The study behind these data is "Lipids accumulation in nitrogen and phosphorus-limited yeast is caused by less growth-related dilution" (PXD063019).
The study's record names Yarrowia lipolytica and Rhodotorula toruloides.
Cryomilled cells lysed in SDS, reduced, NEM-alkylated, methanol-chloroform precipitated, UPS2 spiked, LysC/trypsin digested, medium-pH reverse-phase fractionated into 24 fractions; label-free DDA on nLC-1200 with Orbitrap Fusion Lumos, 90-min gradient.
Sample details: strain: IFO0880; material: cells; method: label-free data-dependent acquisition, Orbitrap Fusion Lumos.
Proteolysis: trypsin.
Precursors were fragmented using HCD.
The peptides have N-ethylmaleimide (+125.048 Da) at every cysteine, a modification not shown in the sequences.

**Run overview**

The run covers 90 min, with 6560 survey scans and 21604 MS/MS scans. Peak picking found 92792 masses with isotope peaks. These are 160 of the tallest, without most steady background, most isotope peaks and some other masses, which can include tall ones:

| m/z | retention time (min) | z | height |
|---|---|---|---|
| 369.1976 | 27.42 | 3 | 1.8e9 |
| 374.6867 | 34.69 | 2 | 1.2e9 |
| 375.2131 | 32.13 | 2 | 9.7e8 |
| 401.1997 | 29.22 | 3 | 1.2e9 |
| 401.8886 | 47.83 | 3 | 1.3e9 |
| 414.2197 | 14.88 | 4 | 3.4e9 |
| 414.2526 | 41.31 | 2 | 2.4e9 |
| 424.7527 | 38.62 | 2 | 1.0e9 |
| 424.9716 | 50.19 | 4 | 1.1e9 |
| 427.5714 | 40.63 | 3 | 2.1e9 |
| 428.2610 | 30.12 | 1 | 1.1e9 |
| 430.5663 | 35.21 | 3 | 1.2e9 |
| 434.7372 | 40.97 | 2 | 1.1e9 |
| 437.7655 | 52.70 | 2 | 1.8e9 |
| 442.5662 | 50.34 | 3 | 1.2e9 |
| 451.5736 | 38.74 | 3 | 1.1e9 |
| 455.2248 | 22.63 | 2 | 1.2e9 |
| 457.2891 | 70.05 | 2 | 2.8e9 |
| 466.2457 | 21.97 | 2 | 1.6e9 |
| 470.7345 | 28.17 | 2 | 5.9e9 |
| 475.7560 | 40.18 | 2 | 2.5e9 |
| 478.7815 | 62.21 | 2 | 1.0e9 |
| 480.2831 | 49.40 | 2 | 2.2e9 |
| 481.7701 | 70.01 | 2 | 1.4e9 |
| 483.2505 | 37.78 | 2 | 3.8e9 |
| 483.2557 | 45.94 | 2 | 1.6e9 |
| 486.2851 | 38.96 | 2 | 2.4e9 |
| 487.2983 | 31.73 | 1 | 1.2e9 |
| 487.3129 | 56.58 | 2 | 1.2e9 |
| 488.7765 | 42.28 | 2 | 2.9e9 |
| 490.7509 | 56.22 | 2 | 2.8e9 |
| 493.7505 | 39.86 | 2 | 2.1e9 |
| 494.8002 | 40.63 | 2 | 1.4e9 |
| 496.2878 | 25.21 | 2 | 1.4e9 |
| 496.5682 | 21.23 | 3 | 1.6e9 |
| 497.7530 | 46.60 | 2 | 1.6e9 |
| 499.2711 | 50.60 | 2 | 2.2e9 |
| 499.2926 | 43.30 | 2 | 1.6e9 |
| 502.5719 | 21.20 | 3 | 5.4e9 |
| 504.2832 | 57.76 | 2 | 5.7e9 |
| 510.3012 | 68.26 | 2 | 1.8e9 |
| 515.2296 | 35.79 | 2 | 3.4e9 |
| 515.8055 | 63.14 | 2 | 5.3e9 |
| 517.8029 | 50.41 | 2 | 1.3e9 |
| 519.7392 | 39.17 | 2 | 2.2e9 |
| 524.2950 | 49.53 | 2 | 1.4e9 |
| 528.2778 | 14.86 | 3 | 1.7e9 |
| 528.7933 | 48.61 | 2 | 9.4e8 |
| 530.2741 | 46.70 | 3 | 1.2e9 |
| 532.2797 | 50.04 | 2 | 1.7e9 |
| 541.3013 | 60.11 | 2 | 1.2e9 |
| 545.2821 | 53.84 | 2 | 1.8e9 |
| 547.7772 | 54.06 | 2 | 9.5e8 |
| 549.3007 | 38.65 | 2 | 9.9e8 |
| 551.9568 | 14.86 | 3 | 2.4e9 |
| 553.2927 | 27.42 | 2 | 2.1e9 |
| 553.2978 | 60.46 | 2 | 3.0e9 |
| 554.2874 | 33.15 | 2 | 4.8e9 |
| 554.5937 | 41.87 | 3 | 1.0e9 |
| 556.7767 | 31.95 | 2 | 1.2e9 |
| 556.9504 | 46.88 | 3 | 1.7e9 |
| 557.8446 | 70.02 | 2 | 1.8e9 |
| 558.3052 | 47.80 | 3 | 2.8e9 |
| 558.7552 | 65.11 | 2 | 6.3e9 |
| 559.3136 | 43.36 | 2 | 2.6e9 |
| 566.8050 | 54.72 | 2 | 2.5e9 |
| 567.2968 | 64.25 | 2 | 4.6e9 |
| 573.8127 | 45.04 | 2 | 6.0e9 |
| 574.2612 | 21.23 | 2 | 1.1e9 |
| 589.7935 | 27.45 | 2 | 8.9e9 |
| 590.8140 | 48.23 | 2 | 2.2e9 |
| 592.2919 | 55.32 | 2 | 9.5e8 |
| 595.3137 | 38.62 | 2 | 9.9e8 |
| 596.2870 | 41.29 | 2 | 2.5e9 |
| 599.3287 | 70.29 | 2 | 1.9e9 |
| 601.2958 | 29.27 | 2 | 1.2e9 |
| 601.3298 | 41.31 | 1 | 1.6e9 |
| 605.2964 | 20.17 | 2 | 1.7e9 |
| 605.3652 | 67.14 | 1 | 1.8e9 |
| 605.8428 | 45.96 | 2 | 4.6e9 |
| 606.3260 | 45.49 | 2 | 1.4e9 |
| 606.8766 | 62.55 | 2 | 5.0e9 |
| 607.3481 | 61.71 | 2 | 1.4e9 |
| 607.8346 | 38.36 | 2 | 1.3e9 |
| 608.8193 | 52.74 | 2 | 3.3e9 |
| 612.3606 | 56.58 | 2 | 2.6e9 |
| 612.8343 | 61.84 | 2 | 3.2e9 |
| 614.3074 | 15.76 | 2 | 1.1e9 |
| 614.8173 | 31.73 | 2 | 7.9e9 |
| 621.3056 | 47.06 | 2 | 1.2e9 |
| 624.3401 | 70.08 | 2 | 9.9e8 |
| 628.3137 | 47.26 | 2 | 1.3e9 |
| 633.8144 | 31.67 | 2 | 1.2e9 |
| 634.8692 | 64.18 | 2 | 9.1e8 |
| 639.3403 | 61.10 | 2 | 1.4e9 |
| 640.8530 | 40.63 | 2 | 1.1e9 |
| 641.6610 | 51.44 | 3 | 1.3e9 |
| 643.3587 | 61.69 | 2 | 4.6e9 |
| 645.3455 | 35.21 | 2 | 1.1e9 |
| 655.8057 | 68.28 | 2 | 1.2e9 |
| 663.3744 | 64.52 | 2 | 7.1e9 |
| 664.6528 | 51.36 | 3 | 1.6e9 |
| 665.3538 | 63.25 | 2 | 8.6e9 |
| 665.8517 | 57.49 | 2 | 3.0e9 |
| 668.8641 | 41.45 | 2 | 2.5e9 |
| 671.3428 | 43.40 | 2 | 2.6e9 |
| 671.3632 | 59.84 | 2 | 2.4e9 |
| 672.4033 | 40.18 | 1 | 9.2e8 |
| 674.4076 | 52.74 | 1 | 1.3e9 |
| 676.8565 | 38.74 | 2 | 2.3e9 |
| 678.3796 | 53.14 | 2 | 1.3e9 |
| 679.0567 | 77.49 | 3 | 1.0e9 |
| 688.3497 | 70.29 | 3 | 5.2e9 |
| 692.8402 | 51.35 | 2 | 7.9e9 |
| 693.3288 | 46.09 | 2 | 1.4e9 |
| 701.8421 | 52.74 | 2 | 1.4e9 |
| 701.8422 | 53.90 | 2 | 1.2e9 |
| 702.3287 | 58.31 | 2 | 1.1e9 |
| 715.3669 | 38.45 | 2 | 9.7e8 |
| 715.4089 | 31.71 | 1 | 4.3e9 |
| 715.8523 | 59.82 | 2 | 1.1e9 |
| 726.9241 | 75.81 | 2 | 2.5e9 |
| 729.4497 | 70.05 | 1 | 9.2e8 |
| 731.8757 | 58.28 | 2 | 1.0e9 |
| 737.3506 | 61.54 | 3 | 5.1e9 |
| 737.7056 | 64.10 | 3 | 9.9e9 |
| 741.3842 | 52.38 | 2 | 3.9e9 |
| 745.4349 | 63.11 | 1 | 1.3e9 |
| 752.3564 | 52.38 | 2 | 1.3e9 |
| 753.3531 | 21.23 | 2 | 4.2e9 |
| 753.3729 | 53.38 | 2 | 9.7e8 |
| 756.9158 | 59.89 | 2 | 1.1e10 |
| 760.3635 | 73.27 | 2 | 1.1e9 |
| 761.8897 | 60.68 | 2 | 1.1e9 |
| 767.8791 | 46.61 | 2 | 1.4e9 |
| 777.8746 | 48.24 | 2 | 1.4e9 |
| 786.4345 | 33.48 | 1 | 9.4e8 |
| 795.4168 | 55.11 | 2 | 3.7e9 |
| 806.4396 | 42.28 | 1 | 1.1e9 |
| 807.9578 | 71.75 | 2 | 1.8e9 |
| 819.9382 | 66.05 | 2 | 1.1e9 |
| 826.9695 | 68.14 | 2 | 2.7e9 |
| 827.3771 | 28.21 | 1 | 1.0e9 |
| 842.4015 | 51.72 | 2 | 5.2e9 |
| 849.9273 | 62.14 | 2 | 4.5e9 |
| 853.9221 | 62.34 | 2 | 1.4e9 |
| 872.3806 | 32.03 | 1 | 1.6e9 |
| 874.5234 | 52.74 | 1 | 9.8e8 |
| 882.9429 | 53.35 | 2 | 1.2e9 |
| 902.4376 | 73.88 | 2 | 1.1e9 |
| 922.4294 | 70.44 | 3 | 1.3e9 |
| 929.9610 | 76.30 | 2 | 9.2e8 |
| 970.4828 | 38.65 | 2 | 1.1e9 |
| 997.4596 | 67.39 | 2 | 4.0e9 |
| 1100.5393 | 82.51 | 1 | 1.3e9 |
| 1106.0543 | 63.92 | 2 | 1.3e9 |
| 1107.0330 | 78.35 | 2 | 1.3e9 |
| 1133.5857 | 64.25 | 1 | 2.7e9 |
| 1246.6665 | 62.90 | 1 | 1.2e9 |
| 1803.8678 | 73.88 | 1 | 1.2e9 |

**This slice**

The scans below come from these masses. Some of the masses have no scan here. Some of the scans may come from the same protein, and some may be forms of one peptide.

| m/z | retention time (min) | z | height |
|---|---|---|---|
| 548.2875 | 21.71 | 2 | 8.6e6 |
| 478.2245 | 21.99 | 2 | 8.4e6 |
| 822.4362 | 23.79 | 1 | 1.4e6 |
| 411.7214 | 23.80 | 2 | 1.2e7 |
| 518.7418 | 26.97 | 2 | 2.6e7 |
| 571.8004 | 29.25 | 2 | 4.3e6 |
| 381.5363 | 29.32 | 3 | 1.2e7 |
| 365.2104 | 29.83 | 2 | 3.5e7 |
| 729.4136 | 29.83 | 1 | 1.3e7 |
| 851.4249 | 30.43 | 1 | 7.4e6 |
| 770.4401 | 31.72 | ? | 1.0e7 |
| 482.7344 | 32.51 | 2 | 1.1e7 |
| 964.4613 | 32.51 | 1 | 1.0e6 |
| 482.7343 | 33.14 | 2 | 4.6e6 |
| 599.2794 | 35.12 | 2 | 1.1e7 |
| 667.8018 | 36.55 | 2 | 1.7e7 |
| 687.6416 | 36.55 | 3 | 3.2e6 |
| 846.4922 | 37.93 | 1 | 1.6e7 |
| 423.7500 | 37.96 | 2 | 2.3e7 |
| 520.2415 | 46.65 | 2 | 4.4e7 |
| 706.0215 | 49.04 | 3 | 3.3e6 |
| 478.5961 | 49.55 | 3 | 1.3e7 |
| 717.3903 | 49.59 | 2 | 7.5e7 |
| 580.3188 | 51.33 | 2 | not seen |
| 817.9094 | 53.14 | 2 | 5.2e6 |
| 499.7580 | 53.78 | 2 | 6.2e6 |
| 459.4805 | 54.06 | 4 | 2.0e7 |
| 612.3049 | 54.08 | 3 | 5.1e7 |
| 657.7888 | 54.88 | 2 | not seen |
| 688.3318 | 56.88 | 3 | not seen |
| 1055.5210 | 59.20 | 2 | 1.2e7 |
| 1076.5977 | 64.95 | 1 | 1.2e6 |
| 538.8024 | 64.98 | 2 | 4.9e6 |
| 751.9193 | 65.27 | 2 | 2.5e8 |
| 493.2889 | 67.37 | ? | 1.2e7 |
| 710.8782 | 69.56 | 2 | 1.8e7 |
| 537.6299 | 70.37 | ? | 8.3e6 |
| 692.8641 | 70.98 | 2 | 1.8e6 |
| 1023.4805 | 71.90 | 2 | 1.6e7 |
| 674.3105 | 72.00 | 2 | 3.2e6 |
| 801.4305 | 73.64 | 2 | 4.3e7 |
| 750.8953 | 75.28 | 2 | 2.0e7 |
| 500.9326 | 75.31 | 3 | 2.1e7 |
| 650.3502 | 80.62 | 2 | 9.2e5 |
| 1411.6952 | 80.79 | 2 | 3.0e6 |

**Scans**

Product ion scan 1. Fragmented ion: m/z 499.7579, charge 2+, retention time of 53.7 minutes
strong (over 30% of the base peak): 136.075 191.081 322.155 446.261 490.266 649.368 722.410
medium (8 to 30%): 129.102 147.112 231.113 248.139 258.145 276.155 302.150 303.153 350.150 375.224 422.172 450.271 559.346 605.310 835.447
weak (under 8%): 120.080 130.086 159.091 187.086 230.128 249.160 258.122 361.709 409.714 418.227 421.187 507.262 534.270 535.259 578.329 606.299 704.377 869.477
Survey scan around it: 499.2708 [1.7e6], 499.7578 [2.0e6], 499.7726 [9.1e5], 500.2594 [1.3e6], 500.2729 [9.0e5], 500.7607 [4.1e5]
Best hit: YWAQFGVK
How sure: 0.99
Protein: BY PROTMAP: gi|472583530|gb|EMS21163.1| translation Initiation factor eIF-4e-like domain protein [Rhodosporidium toruloides NP11] (FGENESH: predicted gene_1.268, A0A0K3C6Y2)
Assignments:
147.112 y1
450.271 y4
578.329 y5
649.368 y6
835.447 y7
418.227 y7^2
350.150 b2
421.187 b3
129.102 y1-H2O
130.086 y1-NH3
409.714 y7-NH3^2
322.155 a2
230.128 int(WA-CO)
258.122 int(WA)
120.080 immonium F
136.075 immonium Y
159.091 immonium W

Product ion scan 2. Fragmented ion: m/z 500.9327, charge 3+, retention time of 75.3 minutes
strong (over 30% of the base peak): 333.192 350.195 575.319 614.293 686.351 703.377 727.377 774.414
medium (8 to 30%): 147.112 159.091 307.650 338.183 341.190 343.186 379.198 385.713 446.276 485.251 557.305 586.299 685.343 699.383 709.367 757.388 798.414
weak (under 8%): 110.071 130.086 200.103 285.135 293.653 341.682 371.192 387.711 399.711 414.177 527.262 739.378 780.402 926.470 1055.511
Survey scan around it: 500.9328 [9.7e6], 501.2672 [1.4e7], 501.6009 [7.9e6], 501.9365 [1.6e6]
Best hit: SLHFEIAQELWK
How sure: 0.99
Protein: Defective in cullin neddylation protein (FGENESH: predicted gene_13.166, A0A0K3CPU2)
Assignments:
147.112 y1
333.192 y2
446.276 y3
575.319 y4
703.377 y5
774.414 y6
387.711 y6^2
338.183 b3
485.251 b4
614.293 b5
307.650 b5^2
727.377 b6
798.414 b7
399.711 b7^2
926.470 b8
1055.511 b9
130.086 y1-NH3
557.305 y4-H2O
686.351 y5-NH3
343.186 y5-H2O^2
757.388 y6-NH3
379.198 y6-NH3^2
709.367 b6-H2O
780.402 b7-H2O
586.299 a5
699.383 a6
200.103 int(AQ)
285.135 int(HF)
371.192 int(QEL)
414.177 int(HFE)
527.262 int(LHFE)
110.071 immonium H
159.091 immonium W

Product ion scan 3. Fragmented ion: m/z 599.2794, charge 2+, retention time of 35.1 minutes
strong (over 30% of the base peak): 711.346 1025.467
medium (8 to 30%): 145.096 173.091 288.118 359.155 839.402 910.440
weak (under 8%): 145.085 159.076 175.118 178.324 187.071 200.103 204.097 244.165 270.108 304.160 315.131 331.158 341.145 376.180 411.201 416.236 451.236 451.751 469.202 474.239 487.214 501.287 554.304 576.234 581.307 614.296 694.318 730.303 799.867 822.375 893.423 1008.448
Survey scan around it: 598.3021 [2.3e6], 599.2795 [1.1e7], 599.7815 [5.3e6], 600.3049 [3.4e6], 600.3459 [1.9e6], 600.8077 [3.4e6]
Best hit: TADAQPYFER
How sure: 0.99
Protein: RHTO0S01e10682g1_1 (RHTO0S_01e10682g, A0A061AFR5)
Assignments:
175.118 y1
304.160 y2
614.296 y4
711.346 y5
839.402 y6
910.440 y7
1025.467 y8
173.091 b2
288.118 b3
359.155 b4
487.214 b5
694.318 y5-NH3
822.375 y6-NH3
411.201 y6-H2O^2
1008.448 y8-NH3
270.108 b3-H2O
341.145 b4-H2O
469.202 b5-H2O
730.303 b7-NH3
145.096 a2
331.158 a4
159.076 int(AD-CO)
187.071 int(AD)
200.103 int(AQ)
315.131 int(DAQ)

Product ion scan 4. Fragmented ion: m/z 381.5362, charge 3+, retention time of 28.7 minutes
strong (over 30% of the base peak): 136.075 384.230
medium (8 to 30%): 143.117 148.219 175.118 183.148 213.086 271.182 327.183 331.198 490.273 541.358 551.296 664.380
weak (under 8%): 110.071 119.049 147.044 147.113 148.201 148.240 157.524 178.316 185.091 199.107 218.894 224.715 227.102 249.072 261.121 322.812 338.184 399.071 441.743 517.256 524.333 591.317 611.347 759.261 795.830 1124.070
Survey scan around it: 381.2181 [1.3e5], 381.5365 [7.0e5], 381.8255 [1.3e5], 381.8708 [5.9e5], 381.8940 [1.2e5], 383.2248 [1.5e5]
Best hit: YPDPEPIRR
How sure: 0.90
Protein: Terpene cyclase/mutase family member (FGENESH: predicted gene_1.780, A0A0K3C5H0)
Assignments:
175.118 y1
541.358 y4
271.182 y4^2
384.230 y6^2
441.743 y7^2
490.273 y8^2
327.183 y8^3
261.121 b2
524.333 y4-NH3
185.091 int(PD-CO)
199.107 int(PE-CO)
213.086 int(PD)
227.102 int(PE)
136.075 immonium Y

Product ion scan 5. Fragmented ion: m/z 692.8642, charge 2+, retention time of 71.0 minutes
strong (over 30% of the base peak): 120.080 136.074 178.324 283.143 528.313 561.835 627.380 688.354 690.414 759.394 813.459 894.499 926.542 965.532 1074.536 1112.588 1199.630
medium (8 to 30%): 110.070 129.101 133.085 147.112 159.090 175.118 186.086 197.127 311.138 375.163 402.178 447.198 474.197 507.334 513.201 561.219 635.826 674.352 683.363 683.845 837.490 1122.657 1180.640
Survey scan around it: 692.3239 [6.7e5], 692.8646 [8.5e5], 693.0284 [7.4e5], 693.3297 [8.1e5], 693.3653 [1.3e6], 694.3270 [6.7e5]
Best hit: ANSFAGFSTTLIR
How sure: 0.99
Protein: dual-specificity kinase (FGENESH: predicted gene_1.651, A0A0K3C8J3)
Assignments:
175.118 y1
690.414 y6
837.490 y7
894.499 y8
965.532 y9
1112.588 y10
1199.630 y11
186.086 b2
402.178 b4-H2O
474.197 b5-NH3
683.845 parent-H2O^2
120.080 immonium F

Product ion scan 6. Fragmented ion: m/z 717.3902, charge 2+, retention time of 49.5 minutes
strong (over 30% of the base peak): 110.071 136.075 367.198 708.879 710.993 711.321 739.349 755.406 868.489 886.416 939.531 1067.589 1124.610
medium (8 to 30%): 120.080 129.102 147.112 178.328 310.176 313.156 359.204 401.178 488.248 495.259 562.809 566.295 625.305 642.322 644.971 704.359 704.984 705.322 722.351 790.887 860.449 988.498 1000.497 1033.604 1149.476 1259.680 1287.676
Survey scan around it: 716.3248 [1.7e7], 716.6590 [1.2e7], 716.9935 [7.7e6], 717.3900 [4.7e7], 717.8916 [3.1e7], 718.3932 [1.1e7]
Best hit: REDLQILAQGYK
How sure: 0.99
Protein: THO complex subunit 2 (FGENESH: predicted gene_6.356, A0A0K3CF41)
Assignments:
147.112 y1
310.176 y2
367.198 y3
495.259 y4
566.295 y5
1033.604 y9
401.178 b3
642.322 b5
755.406 b6
868.489 b7
939.531 b8
1067.589 b9
1124.610 b10
562.809 b10^2
1287.676 b11
129.102 y1-H2O
1259.680 y11-H2O
708.879 parent-NH3^2
136.075 immonium Y

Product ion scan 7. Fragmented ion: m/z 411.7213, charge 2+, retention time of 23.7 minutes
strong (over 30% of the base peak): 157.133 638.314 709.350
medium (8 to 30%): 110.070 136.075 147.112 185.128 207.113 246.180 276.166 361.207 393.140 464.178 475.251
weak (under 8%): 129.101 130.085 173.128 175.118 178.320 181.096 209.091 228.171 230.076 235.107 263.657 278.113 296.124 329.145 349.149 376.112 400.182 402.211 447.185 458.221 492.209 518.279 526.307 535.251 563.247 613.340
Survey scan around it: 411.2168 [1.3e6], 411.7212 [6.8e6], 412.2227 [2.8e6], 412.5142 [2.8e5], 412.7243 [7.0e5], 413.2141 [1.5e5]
Best hit: IAYNDVK
How sure: 0.99
Protein: Creatinase/aminopeptidase (AAT19DRAFT_9594, A0A2T0A2N5)
Assignments:
147.112 y1
246.180 y2
361.207 y3
475.251 y4
638.314 y5
709.350 y6
185.128 b2
129.101 y1-H2O
130.085 y1-NH3
228.171 y2-H2O
458.221 y4-NH3
157.133 a2
207.113 int(AY-CO)
230.076 int(ND)
235.107 int(AY)
278.113 int(YN)
329.145 int(NDV)
349.149 int(AYN)
393.140 int(YND)
464.178 int(AYND)
492.209 int(YNDV)
136.075 immonium Y

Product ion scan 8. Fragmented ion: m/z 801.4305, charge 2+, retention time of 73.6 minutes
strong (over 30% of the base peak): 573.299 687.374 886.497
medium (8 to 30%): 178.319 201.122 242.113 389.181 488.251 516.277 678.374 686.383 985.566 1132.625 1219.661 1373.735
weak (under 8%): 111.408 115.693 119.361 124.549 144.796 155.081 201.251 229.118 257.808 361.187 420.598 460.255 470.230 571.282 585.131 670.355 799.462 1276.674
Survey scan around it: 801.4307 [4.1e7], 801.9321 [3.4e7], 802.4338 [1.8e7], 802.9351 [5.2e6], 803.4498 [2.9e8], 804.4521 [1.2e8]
Best hit: VEPGSFVSILGPSGAGK
How sure: 0.99
Protein: ABC transporter (FGENESH: predicted gene_10.311, A0A0K3CKX5)
Assignments:
516.277 y6
573.299 y7
686.383 y8
799.462 y9
886.497 y10
985.566 y11
1132.625 y12
1219.661 y13
1276.674 y14
1373.735 y15
687.374 y15^2
229.118 b2
470.230 b5
678.374 y15-H2O^2
201.122 a2
155.081 int(PG)
242.113 int(PGS)
389.181 int(PGSF)
488.251 int(PGSFV)

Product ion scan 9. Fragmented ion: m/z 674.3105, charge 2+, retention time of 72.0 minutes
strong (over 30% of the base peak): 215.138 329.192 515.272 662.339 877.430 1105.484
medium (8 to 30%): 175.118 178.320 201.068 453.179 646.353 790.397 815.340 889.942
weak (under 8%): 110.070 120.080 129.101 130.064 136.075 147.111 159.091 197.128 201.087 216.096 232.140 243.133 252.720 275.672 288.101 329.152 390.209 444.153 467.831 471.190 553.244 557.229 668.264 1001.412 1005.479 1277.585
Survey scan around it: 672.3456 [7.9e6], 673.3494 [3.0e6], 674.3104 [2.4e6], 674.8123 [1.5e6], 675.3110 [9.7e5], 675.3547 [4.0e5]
Best hit: ELCSQFWPGR
How sure: 0.99
Protein: Amidohydrolase 3 domain-containing protein (AAT19DRAFT_15068, A0A2T0A9L7)
Assignments:
175.118 y1
232.140 y2
329.192 y3
515.272 y4
662.339 y5
790.397 y6
877.430 y7
1105.484 y8
553.244 y8^2
243.133 b2
471.190 b3
453.179 b3-H2O
668.264 b5-H2O
815.340 b6-H2O
1001.412 b7-H2O
215.138 a2
216.096 int(SQ)
444.153 int(CSQ)
120.080 immonium F
159.091 immonium W

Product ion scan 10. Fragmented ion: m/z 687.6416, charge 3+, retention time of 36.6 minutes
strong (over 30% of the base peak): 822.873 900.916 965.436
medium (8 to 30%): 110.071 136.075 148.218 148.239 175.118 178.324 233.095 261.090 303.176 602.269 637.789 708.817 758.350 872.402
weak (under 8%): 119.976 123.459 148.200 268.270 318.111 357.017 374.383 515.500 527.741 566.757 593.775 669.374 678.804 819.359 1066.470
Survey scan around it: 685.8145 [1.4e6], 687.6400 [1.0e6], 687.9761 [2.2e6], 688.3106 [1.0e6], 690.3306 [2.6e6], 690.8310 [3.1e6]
Best hit: MEGVEVTEGQQQECGRR
How sure: 0.99
Protein: BY PROTMAP: gi|647397946|emb|CDR41404.1| RHTO0S06e01530g1_1 [Rhodosporidium toruloides] (FGENESH: predicted gene_2.63, A0A0K3C846)
Assignments:
175.118 y1
593.775 y9^2
708.817 y11^2
758.350 y12^2
822.873 y13^2
872.402 y14^2
900.916 y15^2
965.436 y16^2
261.090 b2
318.111 b3
233.095 a2

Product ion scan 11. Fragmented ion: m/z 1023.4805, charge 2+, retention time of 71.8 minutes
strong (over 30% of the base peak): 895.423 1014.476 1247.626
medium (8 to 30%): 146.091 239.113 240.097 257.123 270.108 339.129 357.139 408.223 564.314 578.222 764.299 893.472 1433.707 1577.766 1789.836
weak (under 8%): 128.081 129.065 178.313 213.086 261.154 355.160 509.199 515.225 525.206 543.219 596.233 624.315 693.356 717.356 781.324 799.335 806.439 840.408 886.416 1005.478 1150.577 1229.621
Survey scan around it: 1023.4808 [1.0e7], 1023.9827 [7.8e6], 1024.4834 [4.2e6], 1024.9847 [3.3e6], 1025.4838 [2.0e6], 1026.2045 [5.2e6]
Best hit: QQPDGSWPQESIEGVFNK
How sure: 0.99
Protein: Terpene cyclase/mutase family member (FGENESH: predicted gene_1.780, A0A0K3C5H0)
Assignments:
261.154 y2
408.223 y3
564.314 y5
693.356 y6
806.439 y7
893.472 y8
1150.577 y10
1247.626 y11
624.315 y11^2
1433.707 y12
717.356 y12^2
1577.766 y14
1789.836 y16
895.423 y16^2
257.123 b2
799.335 b7
1005.478 y9-NH3
1229.621 y11-H2O
886.416 y16-H2O^2
239.113 b2-H2O
240.097 b2-NH3
509.199 b5-NH3
596.233 b6-NH3
781.324 b7-H2O
1014.476 parent-H2O^2
213.086 int(PD)
270.108 int(PDG)
355.160 int(PQE)
357.139 int(PDGS)
543.219 int(PDGSW)

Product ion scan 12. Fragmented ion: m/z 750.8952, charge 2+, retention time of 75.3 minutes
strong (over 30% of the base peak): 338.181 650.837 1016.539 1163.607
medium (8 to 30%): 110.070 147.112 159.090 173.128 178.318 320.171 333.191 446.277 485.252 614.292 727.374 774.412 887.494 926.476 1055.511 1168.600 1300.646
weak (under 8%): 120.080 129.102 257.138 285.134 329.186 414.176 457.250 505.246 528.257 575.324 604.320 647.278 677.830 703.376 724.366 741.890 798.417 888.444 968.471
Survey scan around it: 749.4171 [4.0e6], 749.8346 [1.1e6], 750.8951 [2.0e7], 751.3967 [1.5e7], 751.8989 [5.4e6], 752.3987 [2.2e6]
The same neutral mass as scan 2, at another charge and at about the same time. Recurring here: that scan's b8, b9, y1, y2, y3, y4, y5 and y6.
Best hit: SLHFEIAQELWK
How sure: 0.99
Protein: Defective in cullin neddylation protein (FGENESH: predicted gene_13.166, A0A0K3CPU2)
Assignments:
147.112 y1
333.191 y2
446.277 y3
575.324 y4
703.376 y5
774.412 y6
887.494 y7
1016.539 y8
1163.607 y9
1300.646 y10
650.837 y10^2
338.181 b3
485.252 b4
614.292 b5
727.374 b6
798.417 b7
926.476 b8
1055.511 b9
528.257 b9^2
1168.600 b10
677.830 b11^2
129.102 y1-H2O
320.171 b3-H2O
173.128 a2
741.890 parent-H2O^2
257.138 int(HF-CO)
285.134 int(HF)
414.176 int(HFE)
110.070 immonium H
120.080 immonium F
159.090 immonium W

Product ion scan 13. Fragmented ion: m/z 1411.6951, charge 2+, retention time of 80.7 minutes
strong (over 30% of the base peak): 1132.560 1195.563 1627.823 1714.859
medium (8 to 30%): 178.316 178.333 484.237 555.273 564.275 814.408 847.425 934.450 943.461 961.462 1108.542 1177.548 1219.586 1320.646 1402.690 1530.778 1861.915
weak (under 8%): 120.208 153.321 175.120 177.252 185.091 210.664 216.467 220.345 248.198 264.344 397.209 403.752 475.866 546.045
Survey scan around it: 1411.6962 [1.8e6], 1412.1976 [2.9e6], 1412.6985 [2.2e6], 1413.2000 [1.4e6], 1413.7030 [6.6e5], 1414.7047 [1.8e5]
Best hit: SPALDATTGFFSPPLTSPTSPSVGSTGSR
How sure: 0.99
Protein: Lysophospholipase NTE1 (FGENESH: predicted gene_5.496, A0A0K3CEY8)
Assignments:
175.120 y1
564.275 y6
847.425 y9
934.450 y10
1132.560 y12
1219.586 y13
1320.646 y14
1530.778 y16
1627.823 y17
1714.859 y18
1861.915 y19
185.091 b2
484.237 b5
555.273 b6
814.408 b9
961.462 b10
1108.542 b11
1195.563 b12
943.461 b10-H2O
1177.548 b12-H2O
1402.690 parent-H2O^2
397.209 int(PALD)

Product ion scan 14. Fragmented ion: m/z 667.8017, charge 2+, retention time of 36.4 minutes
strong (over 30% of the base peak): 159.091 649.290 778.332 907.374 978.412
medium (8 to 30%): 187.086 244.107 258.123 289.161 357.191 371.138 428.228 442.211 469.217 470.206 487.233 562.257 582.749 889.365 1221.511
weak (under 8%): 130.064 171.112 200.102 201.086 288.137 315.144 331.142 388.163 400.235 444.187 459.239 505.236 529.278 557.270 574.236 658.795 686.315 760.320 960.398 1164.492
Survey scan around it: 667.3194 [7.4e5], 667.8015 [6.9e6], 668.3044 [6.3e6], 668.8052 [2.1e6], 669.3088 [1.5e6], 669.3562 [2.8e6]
Best hit: LGWAEESGSEGGR
How sure: 0.99
Protein: Salivary gland secretion 1 (AAT19DRAFT_10763, A0A2S9ZXW8)
Assignments:
289.161 y3
505.236 y5
562.257 y6
649.290 y7
778.332 y8
907.374 y9
978.412 y10
1164.492 y11
582.749 y11^2
1221.511 y12
171.112 b2
357.191 b3
428.228 b4
557.270 b5
686.315 b6
760.320 y8-H2O
889.365 y9-H2O
960.398 y10-H2O
574.236 y11-NH3^2
400.235 a4
529.278 a5
658.795 parent-H2O^2
201.086 int(AE)
244.107 int(GW)
258.123 int(WA)
315.144 int(GWA)
444.187 int(GWAE)
159.091 immonium W

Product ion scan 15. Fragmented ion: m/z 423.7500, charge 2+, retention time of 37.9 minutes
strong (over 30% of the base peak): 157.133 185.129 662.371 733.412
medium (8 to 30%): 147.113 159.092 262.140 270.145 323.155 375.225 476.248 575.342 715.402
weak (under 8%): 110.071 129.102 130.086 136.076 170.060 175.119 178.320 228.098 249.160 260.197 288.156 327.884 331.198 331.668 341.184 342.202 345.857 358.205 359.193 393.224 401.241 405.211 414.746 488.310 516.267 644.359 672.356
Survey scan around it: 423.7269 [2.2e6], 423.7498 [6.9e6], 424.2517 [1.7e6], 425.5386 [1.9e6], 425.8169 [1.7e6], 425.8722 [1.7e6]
Best hit: LASSILDK
How sure: 0.99
Protein: THO complex subunit 2 (FGENESH: predicted gene_6.356, A0A0K3CF41)
Assignments:
147.113 y1
262.140 y2
375.225 y3
488.310 y4
575.342 y5
662.371 y6
733.412 y7
185.129 b2
359.193 b4
129.102 y1-H2O
130.086 y1-NH3
644.359 y6-H2O
715.402 y7-H2O
358.205 y7-H2O^2
341.184 b4-H2O
157.133 a2
331.198 a4
414.746 parent-H2O^2
270.145 int(SSI-H2O)
288.156 int(SSI)
342.202 int(ILD)
401.241 int(SSIL)

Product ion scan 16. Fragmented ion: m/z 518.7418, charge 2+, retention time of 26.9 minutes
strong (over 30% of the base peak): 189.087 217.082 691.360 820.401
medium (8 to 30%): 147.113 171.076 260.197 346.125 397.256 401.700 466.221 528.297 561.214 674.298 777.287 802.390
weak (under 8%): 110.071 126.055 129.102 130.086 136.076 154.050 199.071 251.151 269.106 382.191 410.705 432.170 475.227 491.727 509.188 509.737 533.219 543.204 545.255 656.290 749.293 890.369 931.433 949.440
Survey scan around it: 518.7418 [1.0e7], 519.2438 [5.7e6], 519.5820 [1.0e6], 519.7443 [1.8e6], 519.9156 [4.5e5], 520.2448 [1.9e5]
Best hit: SEEYMHIK
How sure: 0.99
Protein: THO complex subunit 2 (FGENESH: predicted gene_6.356, A0A0K3CF41)
Assignments:
147.113 y1
260.197 y2
397.256 y3
528.297 y4
691.360 y5
820.401 y6
410.705 y6^2
949.440 y7
475.227 y7^2
217.082 b2
346.125 b3
509.188 b4
777.287 b6
890.369 b7
129.102 y1-H2O
130.086 y1-NH3
802.390 y6-H2O
401.700 y6-H2O^2
931.433 y7-H2O
466.221 y7-H2O^2
199.071 b2-H2O
189.087 a2
749.293 a6
509.737 parent-H2O^2
251.151 int(HI)
269.106 int(MH)
382.191 int(MHI)
432.170 int(YMH)
545.255 int(YMHI)
561.214 int(EYMH)
110.071 immonium H
136.076 immonium Y

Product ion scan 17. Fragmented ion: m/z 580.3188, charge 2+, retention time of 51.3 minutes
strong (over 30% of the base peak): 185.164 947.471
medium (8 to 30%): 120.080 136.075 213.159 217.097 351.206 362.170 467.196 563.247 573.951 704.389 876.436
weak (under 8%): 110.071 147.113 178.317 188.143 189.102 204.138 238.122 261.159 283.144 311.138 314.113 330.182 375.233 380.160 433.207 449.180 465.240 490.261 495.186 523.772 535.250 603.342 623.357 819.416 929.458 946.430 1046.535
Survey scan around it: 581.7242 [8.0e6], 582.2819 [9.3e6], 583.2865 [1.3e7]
Best hit: LVAGDTLDLSR
How sure: 0.99
Protein: Lysophospholipase NTE1 (FGENESH: predicted gene_5.496, A0A0K3CEY8)
Assignments:
375.233 y3
490.261 y4
603.342 y5
704.389 y6
819.416 y7
876.436 y8
947.471 y9
1046.535 y10
523.772 y10^2
213.159 b2
929.458 y9-H2O
465.240 y9-H2O^2
185.164 a2

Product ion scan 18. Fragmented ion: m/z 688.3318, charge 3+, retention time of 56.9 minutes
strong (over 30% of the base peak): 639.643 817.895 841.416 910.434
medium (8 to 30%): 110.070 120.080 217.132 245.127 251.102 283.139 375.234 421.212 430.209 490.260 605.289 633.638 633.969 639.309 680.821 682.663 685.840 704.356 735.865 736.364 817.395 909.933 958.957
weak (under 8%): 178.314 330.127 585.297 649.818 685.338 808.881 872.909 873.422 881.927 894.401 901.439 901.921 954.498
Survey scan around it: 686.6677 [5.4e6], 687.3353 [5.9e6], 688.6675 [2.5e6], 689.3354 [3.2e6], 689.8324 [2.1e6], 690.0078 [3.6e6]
Best hit: FPGQYTAENTIHVDDLSR
How sure: 0.99
Protein: RHTO0S04e02146g1_1 (RHTO0S_04e02146g, A0A061ANM3)
Assignments:
375.234 y3
490.260 y4
605.289 y5
704.356 y6
841.416 y7
421.212 y7^2
954.498 y8
585.297 y10^2
649.818 y11^2
685.338 y12^2
735.865 y13^2
817.395 y14^2
909.933 y16^2
639.309 y17^3
245.127 b2
430.209 b4
894.401 b8
808.881 y14-NH3^2
872.909 y15-NH3^2
217.132 a2
682.663 parent-NH3^3
283.139 int(PGQ)
330.127 int(VDD)
110.070 immonium H
120.080 immonium F
685.840 y12^2+i
736.364 y13^2+i

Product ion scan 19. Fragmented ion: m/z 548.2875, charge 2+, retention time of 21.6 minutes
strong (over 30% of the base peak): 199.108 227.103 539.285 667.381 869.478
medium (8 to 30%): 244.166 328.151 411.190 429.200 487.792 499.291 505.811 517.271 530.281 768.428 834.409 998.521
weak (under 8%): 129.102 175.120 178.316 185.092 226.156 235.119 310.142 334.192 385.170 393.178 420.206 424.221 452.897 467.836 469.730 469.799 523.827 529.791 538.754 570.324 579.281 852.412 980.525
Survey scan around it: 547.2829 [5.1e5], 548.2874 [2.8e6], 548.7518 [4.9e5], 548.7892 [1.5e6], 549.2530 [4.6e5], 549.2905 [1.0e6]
Best hit: PETTPAPSAPK
How sure: 0.99
Protein: THO complex subunit 2 (FGENESH: predicted gene_6.356, A0A0K3CF41)
Assignments:
244.166 y2
499.291 y5
570.324 y6
667.381 y7
334.192 y7^2
768.428 y8
869.478 y9
998.521 y10
227.103 b2
328.151 b3
429.200 b4
852.412 b9
129.102 y1-H2O
226.156 y2-H2O
310.142 b3-H2O
411.190 b4-H2O
579.281 b6-H2O
834.409 b9-H2O
199.108 a2
539.285 parent-H2O^2
185.092 int(PS)
424.221 int(PAPSA)

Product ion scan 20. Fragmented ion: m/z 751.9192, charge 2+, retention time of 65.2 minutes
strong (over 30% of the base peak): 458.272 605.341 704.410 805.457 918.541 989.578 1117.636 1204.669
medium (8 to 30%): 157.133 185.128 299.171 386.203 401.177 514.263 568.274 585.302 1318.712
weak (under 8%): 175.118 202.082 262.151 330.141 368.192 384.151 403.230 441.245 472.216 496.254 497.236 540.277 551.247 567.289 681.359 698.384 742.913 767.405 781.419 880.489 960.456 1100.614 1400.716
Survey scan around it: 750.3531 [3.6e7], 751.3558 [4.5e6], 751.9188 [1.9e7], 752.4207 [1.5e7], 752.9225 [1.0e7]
Best hit: LANSQALTVFPVSR
How sure: 0.99
Protein: FGENESH: predicted gene_9.358 protein (FGENESH: predicted gene_9.358, A0A0K3CPN4)
Assignments:
175.118 y1
262.151 y2
458.272 y4
605.341 y5
704.410 y6
805.457 y7
403.230 y7^2
918.541 y8
989.578 y9
1117.636 y10
1204.669 y11
1318.712 y12
185.128 b2
299.171 b3
386.203 b4
514.263 b5
585.302 b6
698.384 b7
441.245 y4-NH3
1100.614 y10-NH3
368.192 b4-H2O
496.254 b5-H2O
497.236 b5-NH3
567.289 b6-H2O
568.274 b6-NH3
681.359 b7-NH3
781.419 b8-H2O
880.489 b9-H2O
157.133 a2
742.913 parent-H2O^2
202.082 int(NS)
330.141 int(NSQ)
401.177 int(ANSQ)

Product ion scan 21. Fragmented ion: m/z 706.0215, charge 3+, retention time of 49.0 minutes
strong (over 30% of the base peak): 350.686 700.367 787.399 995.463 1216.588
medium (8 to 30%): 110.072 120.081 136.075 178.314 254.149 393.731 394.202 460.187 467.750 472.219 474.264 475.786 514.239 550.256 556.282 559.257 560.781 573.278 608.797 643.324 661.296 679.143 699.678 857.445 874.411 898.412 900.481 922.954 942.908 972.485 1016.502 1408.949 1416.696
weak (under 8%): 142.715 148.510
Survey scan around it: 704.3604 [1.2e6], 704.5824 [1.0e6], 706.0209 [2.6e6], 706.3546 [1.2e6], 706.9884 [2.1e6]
Best hit: ATVTSRN[+0.9840]GVEEALSPEEVAR
How sure: 0.80
Protein: Salivary gland secretion 1 (AAT19DRAFT_10763, A0A2S9ZXW8), if the peptide is right
Assignments:
474.264 y4
700.367 y6
350.686 y6^2
787.399 y7
394.202 y7^2
900.481 y8
922.954 y17^2
972.485 y18^2
1016.502 b10
573.278 b11^2
1216.588 b12
608.797 b12^2
1416.696 b14
254.149 b3-H2O

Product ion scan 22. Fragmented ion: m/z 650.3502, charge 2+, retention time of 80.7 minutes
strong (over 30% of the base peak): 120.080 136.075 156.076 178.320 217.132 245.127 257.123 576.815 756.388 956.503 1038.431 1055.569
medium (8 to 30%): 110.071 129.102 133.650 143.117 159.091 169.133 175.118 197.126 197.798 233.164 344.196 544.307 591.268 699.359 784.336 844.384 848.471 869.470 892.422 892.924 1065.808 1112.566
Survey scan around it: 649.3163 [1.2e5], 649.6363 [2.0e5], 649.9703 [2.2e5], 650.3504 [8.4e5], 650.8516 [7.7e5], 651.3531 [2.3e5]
Best hit: FPVSIGDLTITH
How sure: 0.99
Protein: Dipeptidyl-peptidase V (AAT19DRAFT_8736, A0A2T0AI30)
Assignments:
156.076 y1
257.123 y2
699.359 y6
756.388 y7
869.470 y8
956.503 y9
1055.569 y10
576.815 y11^2
245.127 b2
344.196 b3
544.307 b5
217.132 a2
169.133 int(PV-CO)
197.126 int(PV)
110.071 immonium H
120.080 immonium F

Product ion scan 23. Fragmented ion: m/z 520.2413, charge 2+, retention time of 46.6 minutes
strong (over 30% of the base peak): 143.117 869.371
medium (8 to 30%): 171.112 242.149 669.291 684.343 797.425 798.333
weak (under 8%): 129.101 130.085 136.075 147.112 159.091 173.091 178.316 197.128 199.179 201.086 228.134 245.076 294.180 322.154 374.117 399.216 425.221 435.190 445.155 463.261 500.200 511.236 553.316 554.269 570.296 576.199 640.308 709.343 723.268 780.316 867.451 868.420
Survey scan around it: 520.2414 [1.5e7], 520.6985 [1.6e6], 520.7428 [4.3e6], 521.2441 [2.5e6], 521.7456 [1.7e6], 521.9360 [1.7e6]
Best hit: GIAEDEMFK
How sure: 0.99
Protein: Ribosome biogenesis protein NSA2 homolog (Rt10032_c04g1974, A0A511KC60)
Assignments:
147.112 y1
294.180 y2
425.221 y3
554.269 y4
669.291 y5
798.333 y6
869.371 y7
435.190 y7^2
171.112 b2
242.149 b3
129.101 y1-H2O
130.085 y1-NH3
780.316 y6-H2O
143.117 a2
511.236 parent-H2O^2
173.091 int(AE-CO)
201.086 int(AE)
245.076 int(ED)
374.117 int(EDE)
445.155 int(AEDE)

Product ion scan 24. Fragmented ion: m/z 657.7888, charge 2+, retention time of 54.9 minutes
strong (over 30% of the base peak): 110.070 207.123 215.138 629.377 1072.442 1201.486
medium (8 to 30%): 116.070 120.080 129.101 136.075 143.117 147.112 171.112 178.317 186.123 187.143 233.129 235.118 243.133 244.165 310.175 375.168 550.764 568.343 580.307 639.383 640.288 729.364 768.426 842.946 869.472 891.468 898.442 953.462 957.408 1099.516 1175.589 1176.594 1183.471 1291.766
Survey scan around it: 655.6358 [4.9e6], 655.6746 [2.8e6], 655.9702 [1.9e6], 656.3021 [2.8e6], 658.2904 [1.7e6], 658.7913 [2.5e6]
Best hit: IEDCSGPICK
How sure: 0.99
Protein: BY PROTMAP: gi|472585705|gb|EMS23256.1| sphingomyelin phosphodiesterase [Rhodosporidium toruloides NP11] gi|647400608|emb|CDR46236.1| RHTO0S12e01882g1_1 [Rhodosporidium toruloides] (FGENESH: predicted gene_14.176, A0A0K3CQL2)
Assignments:
147.112 y1
375.168 y2
729.364 y6
957.408 y7
1072.442 y8
1201.486 y9
243.133 b2
129.101 y1-H2O
1183.471 y9-H2O
215.138 a2

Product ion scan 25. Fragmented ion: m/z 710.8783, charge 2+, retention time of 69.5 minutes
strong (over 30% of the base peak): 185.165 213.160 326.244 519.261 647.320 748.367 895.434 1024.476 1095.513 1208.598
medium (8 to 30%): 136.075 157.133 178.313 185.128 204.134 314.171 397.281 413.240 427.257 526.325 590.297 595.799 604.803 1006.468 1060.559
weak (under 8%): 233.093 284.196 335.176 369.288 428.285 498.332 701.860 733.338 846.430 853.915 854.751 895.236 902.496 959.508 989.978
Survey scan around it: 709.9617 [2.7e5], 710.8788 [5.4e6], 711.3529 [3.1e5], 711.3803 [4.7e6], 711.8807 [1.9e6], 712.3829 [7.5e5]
Best hit: LVLAEFTGAPSMGK
How sure: 0.99
Protein: Defective in cullin neddylation protein (FGENESH: predicted gene_13.166, A0A0K3CPU2)
Assignments:
204.134 y2
335.176 y3
519.261 y5
590.297 y6
647.320 y7
748.367 y8
895.434 y9
1024.476 y10
1095.513 y11
1208.598 y12
604.803 y12^2
213.160 b2
326.244 b3
397.281 b4
526.325 b5
902.496 b9
1006.468 y10-H2O
595.799 y12-H2O^2
185.165 a2
369.288 a4
498.332 a5
157.133 int(LA-CO)
185.128 int(LA)
284.196 int(VLA)
314.171 int(LAE)
413.240 int(VLAE)

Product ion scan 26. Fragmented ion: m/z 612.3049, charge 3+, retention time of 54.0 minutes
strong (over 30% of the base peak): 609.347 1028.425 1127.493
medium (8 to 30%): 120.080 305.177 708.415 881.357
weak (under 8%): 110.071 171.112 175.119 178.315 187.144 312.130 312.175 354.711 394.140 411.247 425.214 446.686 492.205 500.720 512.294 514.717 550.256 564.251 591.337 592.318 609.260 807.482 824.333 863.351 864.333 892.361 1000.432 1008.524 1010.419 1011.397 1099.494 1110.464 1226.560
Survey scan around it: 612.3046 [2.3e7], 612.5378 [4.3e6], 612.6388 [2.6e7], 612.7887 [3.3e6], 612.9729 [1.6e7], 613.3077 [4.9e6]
Best hit: SSHLCNGGFVVPTVHR
How sure: 0.99
Protein: FGENESH: predicted gene_9.358 protein (FGENESH: predicted gene_9.358, A0A0K3CPN4)
Assignments:
175.119 y1
312.175 y2
411.247 y3
512.294 y4
609.347 y5
305.177 y5^2
708.415 y6
354.711 y6^2
807.482 y7
312.130 b3
425.214 b4
824.333 b7
881.357 b8
1028.425 b9
514.717 b9^2
1127.493 b10
564.251 b10^2
1226.560 b11
591.337 y5-H2O
592.318 y5-NH3
863.351 b8-H2O
864.333 b8-NH3
1010.419 b9-H2O
1011.397 b9-NH3
1110.464 b10-NH3
1000.432 a9
1099.494 a10
110.071 immonium H
120.080 immonium F

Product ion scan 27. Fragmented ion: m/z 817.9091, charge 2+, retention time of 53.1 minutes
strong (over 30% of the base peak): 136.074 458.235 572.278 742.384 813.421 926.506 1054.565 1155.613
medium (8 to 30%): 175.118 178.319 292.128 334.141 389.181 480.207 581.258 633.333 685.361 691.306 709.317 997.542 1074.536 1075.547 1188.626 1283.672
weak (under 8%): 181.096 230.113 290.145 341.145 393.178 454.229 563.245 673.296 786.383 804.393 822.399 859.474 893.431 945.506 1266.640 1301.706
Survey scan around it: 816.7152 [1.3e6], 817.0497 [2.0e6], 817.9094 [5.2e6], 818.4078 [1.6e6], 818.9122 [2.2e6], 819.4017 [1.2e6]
Best hit: STYQTGALAGLNPADR
How sure: 0.99
Protein: BY PROTMAP: gi|342318895|gb|EGU10851.1| putative Aif protein [Rhodotorula glutinis ATCC 204091] (FGENESH: predicted gene_15.162, A0A0K3CRB6)
Assignments:
175.118 y1
290.145 y2
458.235 y4
572.278 y5
685.361 y6
742.384 y7
813.421 y8
926.506 y9
997.542 y10
1054.565 y11
1155.613 y12
1283.672 y13
480.207 b4
581.258 b5
709.317 b7
822.399 b8
893.431 b9
1266.640 y13-NH3
633.333 y13-H2O^2
334.141 b3-H2O
563.245 b5-H2O
691.306 b7-H2O
804.393 b8-H2O
230.113 int(QT)
292.128 int(YQ)
393.178 int(TYQ)
136.074 immonium Y

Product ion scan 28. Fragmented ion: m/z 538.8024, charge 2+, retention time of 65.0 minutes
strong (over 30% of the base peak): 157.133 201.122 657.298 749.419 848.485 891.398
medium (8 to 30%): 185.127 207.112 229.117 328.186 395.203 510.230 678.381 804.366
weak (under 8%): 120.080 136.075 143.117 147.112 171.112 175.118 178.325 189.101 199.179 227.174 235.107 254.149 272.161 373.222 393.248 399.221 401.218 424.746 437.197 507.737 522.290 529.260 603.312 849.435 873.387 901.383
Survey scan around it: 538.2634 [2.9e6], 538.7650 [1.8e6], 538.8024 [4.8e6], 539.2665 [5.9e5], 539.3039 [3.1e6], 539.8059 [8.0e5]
Best hit: DIVAGVEFVK
How sure: 0.99
Protein: Dipeptidyl-peptidase V (AAT19DRAFT_8736, A0A2T0AI30)
Assignments:
147.112 y1
393.248 y3
522.290 y4
678.381 y6
749.419 y7
848.485 y8
424.746 y8^2
229.117 b2
328.186 b3
399.221 b4
201.122 a2
120.080 immonium F

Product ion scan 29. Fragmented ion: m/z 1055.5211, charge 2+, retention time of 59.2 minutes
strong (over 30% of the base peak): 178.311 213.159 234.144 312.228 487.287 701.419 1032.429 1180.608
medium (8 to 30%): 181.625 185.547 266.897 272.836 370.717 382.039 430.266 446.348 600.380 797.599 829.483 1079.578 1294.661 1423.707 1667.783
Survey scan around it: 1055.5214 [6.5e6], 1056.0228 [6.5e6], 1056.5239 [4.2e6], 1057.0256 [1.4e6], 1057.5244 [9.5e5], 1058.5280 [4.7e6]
Best hit: LVVMEDENTSYQTIGPVSK
How sure: 0.99
Protein: Terpene cyclase/mutase family member (FGENESH: predicted gene_1.780, A0A0K3C5H0)
Assignments:
234.144 y2
430.266 y4
487.287 y5
701.419 y7
829.483 y8
1079.578 y10
1180.608 y11
1294.661 y12
1423.707 y13
1667.783 y15
213.159 b2
312.228 b3

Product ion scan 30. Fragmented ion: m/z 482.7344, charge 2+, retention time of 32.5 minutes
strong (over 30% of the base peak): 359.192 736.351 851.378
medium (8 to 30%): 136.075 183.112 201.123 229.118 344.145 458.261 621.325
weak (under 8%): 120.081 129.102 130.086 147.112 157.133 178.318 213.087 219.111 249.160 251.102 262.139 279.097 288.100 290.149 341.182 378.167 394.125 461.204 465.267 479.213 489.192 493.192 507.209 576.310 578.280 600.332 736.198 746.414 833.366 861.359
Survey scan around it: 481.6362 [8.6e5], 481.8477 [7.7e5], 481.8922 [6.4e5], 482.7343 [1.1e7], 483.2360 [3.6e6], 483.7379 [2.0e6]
Best hit: LDDYVPDK
How sure: 0.99
Protein: Glucosidase 2 subunit beta (FGENESH: predicted gene_12.93, A0A0K3CMZ7)
Assignments:
147.112 y1
262.139 y2
359.192 y3
458.261 y4
621.325 y5
736.351 y6
851.378 y7
229.118 b2
344.145 b3
507.209 b4
129.102 y1-H2O
130.086 y1-NH3
341.182 y3-H2O
833.366 y7-H2O
201.123 a2
479.213 a4
213.087 int(PD)
251.102 int(DY-CO)
279.097 int(DY)
378.167 int(DYV)
394.125 int(DDY)
493.192 int(DDYV)
136.075 immonium Y

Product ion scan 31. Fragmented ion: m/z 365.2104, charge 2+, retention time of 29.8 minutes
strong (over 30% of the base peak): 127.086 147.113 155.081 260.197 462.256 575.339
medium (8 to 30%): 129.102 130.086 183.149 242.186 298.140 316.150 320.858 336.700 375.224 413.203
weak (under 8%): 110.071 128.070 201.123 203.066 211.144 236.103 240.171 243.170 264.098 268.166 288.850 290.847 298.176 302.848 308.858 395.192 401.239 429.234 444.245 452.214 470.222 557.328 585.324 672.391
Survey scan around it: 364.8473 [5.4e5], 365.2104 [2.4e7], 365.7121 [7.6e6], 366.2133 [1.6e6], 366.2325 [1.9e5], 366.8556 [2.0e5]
Best hit: GPISDLK
How sure: 0.99
Protein: Creatinase/aminopeptidase (AAT19DRAFT_9594, A0A2T0A2N5)
Assignments:
147.113 y1
260.197 y2
375.224 y3
462.256 y4
575.339 y5
672.391 y6
336.700 y6^2
155.081 b2
268.166 b3
470.222 b5
129.102 y1-H2O
130.086 y1-NH3
242.186 y2-H2O
243.170 y2-NH3
444.245 y4-H2O
557.328 y5-H2O
452.214 b5-H2O
127.086 a2
240.171 a3
183.149 int(PI-CO)
201.123 int(IS)
203.066 int(SD)
211.144 int(PI)
298.140 int(ISD-H2O)
298.176 int(PIS)
316.150 int(ISD)
413.203 int(PISD)
429.234 int(ISDL)

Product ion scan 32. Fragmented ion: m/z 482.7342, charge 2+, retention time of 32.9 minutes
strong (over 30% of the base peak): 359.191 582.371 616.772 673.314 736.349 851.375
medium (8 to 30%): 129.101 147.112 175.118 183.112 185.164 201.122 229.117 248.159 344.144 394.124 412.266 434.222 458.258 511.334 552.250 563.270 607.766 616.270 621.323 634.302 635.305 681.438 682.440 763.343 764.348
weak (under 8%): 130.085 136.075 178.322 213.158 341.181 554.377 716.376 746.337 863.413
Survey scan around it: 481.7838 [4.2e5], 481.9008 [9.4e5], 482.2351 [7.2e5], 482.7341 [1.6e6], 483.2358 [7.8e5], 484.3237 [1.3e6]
Same precursor as scan 30 and at about the same time. Shared peaks include scan 30's b2, b3, y1, y3, y4, y5, y6 and y7.
Best hit: LDDYVPDK
How sure: 0.99
Protein: Glucosidase 2 subunit beta (FGENESH: predicted gene_12.93, A0A0K3CMZ7)
Assignments:
147.112 y1
359.191 y3
458.258 y4
621.323 y5
736.349 y6
851.375 y7
229.117 b2
344.144 b3
129.101 y1-H2O
130.085 y1-NH3
341.181 y3-H2O
201.122 a2
394.124 int(DDY)
136.075 immonium Y
Probable co-eluting peptide: RAAIVAVEAEGETK, 3+, precursor 481.93. Ions: y2 248.159, b4 412.266, y4 434.222, b5 511.334, b6 582.371, y6 634.302, b7 681.438, y7 763.343

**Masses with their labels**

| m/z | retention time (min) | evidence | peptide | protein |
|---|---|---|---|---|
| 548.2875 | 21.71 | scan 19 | PETTPAPSAPK | THO complex subunit 2 (A0A0K3CF41) |
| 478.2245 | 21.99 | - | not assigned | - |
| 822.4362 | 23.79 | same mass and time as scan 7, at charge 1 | IAYNDVK | Creatinase/aminopeptidase (A0A2T0A2N5) |
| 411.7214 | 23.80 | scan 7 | IAYNDVK | Creatinase/aminopeptidase (A0A2T0A2N5) |
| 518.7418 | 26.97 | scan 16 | SEEYMHIK | THO complex subunit 2 (A0A0K3CF41) |
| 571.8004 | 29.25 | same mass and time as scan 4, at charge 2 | YPDPEPIRR | Terpene cyclase/mutase family member (A0A0K3C5H0) |
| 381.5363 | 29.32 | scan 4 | YPDPEPIRR | Terpene cyclase/mutase family member (A0A0K3C5H0) |
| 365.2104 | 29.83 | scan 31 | GPISDLK | Creatinase/aminopeptidase (A0A2T0A2N5) |
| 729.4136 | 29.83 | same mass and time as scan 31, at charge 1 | GPISDLK | Creatinase/aminopeptidase (A0A2T0A2N5) |
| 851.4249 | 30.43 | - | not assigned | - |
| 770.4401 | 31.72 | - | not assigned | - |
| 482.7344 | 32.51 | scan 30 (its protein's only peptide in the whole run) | LDDYVPDK | Glucosidase 2 subunit beta (A0A0K3CMZ7) (rests on one peptide) |
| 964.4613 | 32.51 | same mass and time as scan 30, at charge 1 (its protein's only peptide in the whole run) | LDDYVPDK | Glucosidase 2 subunit beta (A0A0K3CMZ7) (rests on one peptide) |
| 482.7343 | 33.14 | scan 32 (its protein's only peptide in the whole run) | LDDYVPDK | Glucosidase 2 subunit beta (A0A0K3CMZ7) (rests on one peptide) |
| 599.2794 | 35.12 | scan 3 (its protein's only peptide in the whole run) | TADAQPYFER | RHTO0S01e10682g1_1 (A0A061AFR5) (rests on one peptide) |
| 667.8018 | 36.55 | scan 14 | LGWAEESGSEGGR | Salivary gland secretion 1 (A0A2S9ZXW8) |
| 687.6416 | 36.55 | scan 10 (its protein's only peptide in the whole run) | MEGVEVTEGQQQECGRR | BY PROTMAP: gi|647397946|emb|CDR41404.1| RHTO0S06e01530g1_1 [Rhodosporidium toruloides] (A0A0K3C846) (rests on one peptide) |
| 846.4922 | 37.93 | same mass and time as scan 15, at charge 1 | LASSILDK | THO complex subunit 2 (A0A0K3CF41) |
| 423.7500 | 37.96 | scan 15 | LASSILDK | THO complex subunit 2 (A0A0K3CF41) |
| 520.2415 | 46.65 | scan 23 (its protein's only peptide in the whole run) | GIAEDEMFK | Ribosome biogenesis protein NSA2 homolog (A0A511KC60) (rests on one peptide) |
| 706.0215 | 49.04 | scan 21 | ATVTSRN[+0.9840]GVEEALSPEEVAR (uncertain) | Salivary gland secretion 1 (A0A2S9ZXW8), if the peptide is right |
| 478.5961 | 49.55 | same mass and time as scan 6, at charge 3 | REDLQILAQGYK | THO complex subunit 2 (A0A0K3CF41) |
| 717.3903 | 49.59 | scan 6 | REDLQILAQGYK | THO complex subunit 2 (A0A0K3CF41) |
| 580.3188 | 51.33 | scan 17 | LVAGDTLDLSR | Lysophospholipase NTE1 (A0A0K3CEY8) |
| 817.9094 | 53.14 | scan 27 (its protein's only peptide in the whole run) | STYQTGALAGLNPADR | BY PROTMAP: gi|342318895|gb|EGU10851.1| putative Aif protein [Rhodotorula glutinis ATCC 204091] (A0A0K3CRB6) (rests on one peptide) |
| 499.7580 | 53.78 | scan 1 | YWAQFGVK | BY PROTMAP: gi|472583530|gb|EMS21163.1| translation Initiation factor eIF-4e-like domain protein [Rhodosporidium toruloides NP11] (A0A0K3C6Y2) |
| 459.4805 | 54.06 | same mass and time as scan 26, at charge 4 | SSHLCNGGFVVPTVHR | FGENESH: predicted gene_9.358 protein (A0A0K3CPN4) |
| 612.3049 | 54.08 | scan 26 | SSHLCNGGFVVPTVHR | FGENESH: predicted gene_9.358 protein (A0A0K3CPN4) |
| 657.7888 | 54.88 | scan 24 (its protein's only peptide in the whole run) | IEDCSGPICK | BY PROTMAP: gi|472585705|gb|EMS23256.1| sphingomyelin phosphodiesterase [Rhodosporidium toruloides NP11] gi|647400608|emb|CDR46236.1| RHTO0S12e01882g1_1 [Rhodosporidium toruloides] (A0A0K3CQL2) (rests on one peptide) |
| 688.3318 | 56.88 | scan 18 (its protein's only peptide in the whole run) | FPGQYTAENTIHVDDLSR | RHTO0S04e02146g1_1 (A0A061ANM3) (rests on one peptide) |
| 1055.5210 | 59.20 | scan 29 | LVVMEDENTSYQTIGPVSK | Terpene cyclase/mutase family member (A0A0K3C5H0) |
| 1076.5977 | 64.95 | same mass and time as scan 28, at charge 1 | DIVAGVEFVK | Dipeptidyl-peptidase V (A0A2T0AI30) |
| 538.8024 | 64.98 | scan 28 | DIVAGVEFVK | Dipeptidyl-peptidase V (A0A2T0AI30) |
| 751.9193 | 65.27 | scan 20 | LANSQALTVFPVSR | FGENESH: predicted gene_9.358 protein (A0A0K3CPN4) |
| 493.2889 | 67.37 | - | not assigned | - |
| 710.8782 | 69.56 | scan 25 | LVLAEFTGAPSMGK | Defective in cullin neddylation protein (A0A0K3CPU2) |
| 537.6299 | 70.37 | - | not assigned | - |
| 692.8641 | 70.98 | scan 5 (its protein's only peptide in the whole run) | ANSFAGFSTTLIR | dual-specificity kinase (A0A0K3C8J3) (rests on one peptide) |
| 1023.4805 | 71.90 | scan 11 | QQPDGSWPQESIEGVFNK | Terpene cyclase/mutase family member (A0A0K3C5H0) |
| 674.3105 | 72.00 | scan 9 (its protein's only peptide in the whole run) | ELCSQFWPGR | Amidohydrolase 3 domain-containing protein (A0A2T0A9L7) (rests on one peptide) |
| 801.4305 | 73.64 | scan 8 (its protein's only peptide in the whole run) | VEPGSFVSILGPSGAGK | ABC transporter (A0A0K3CKX5) (rests on one peptide) |
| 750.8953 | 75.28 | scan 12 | SLHFEIAQELWK | Defective in cullin neddylation protein (A0A0K3CPU2) |
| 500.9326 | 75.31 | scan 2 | SLHFEIAQELWK | Defective in cullin neddylation protein (A0A0K3CPU2) |
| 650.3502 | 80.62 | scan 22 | FPVSIGDLTITH | Dipeptidyl-peptidase V (A0A2T0AI30) |
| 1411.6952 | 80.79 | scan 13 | SPALDATTGFFSPPLTSPTSPSVGSTGSR | Lysophospholipase NTE1 (A0A0K3CEY8) |

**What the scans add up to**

- Scans 2, 12 and 25: 2 peptides of Defective in cullin neddylation protein (FGENESH: predicted gene_13.166, A0A0K3CPU2). These scans cover residues 125-138 and 194-205 of its 280 residues.
- Scans 4, 11 and 29: 3 peptides of Terpene cyclase/mutase family member (FGENESH: predicted gene_1.780, A0A0K3C5H0). These scans cover residues 343-361, 681-689 and 698-715 of its 745 residues.
- Scans 6, 15, 16 and 19: 4 peptides of THO complex subunit 2 (FGENESH: predicted gene_6.356, A0A0K3CF41). These scans cover residues 911-918, 1375-1382, 1418-1429 and 1445-1455 of its 1998 residues.
- Scans 7 and 31: 2 peptides of Creatinase/aminopeptidase (AAT19DRAFT_9594, A0A2T0A2N5). These scans cover residues 358-364 and 555-561 of its 673 residues.
- Scans 13 and 17: 2 peptides of Lysophospholipase NTE1 (FGENESH: predicted gene_5.496, A0A0K3CEY8). These scans cover residues 161-171 and 366-394 of its 1677 residues.
- Scans 20 and 26: 2 peptides of FGENESH: predicted gene_9.358 protein (FGENESH: predicted gene_9.358, A0A0K3CPN4). These scans cover residues 25-38 and 137-152 of its 1297 residues.
- Scans 22 and 28: 2 peptides of Dipeptidyl-peptidase V (AAT19DRAFT_8736, A0A2T0AI30). These scans cover residues 167-178 and 644-653 of its 817 residues.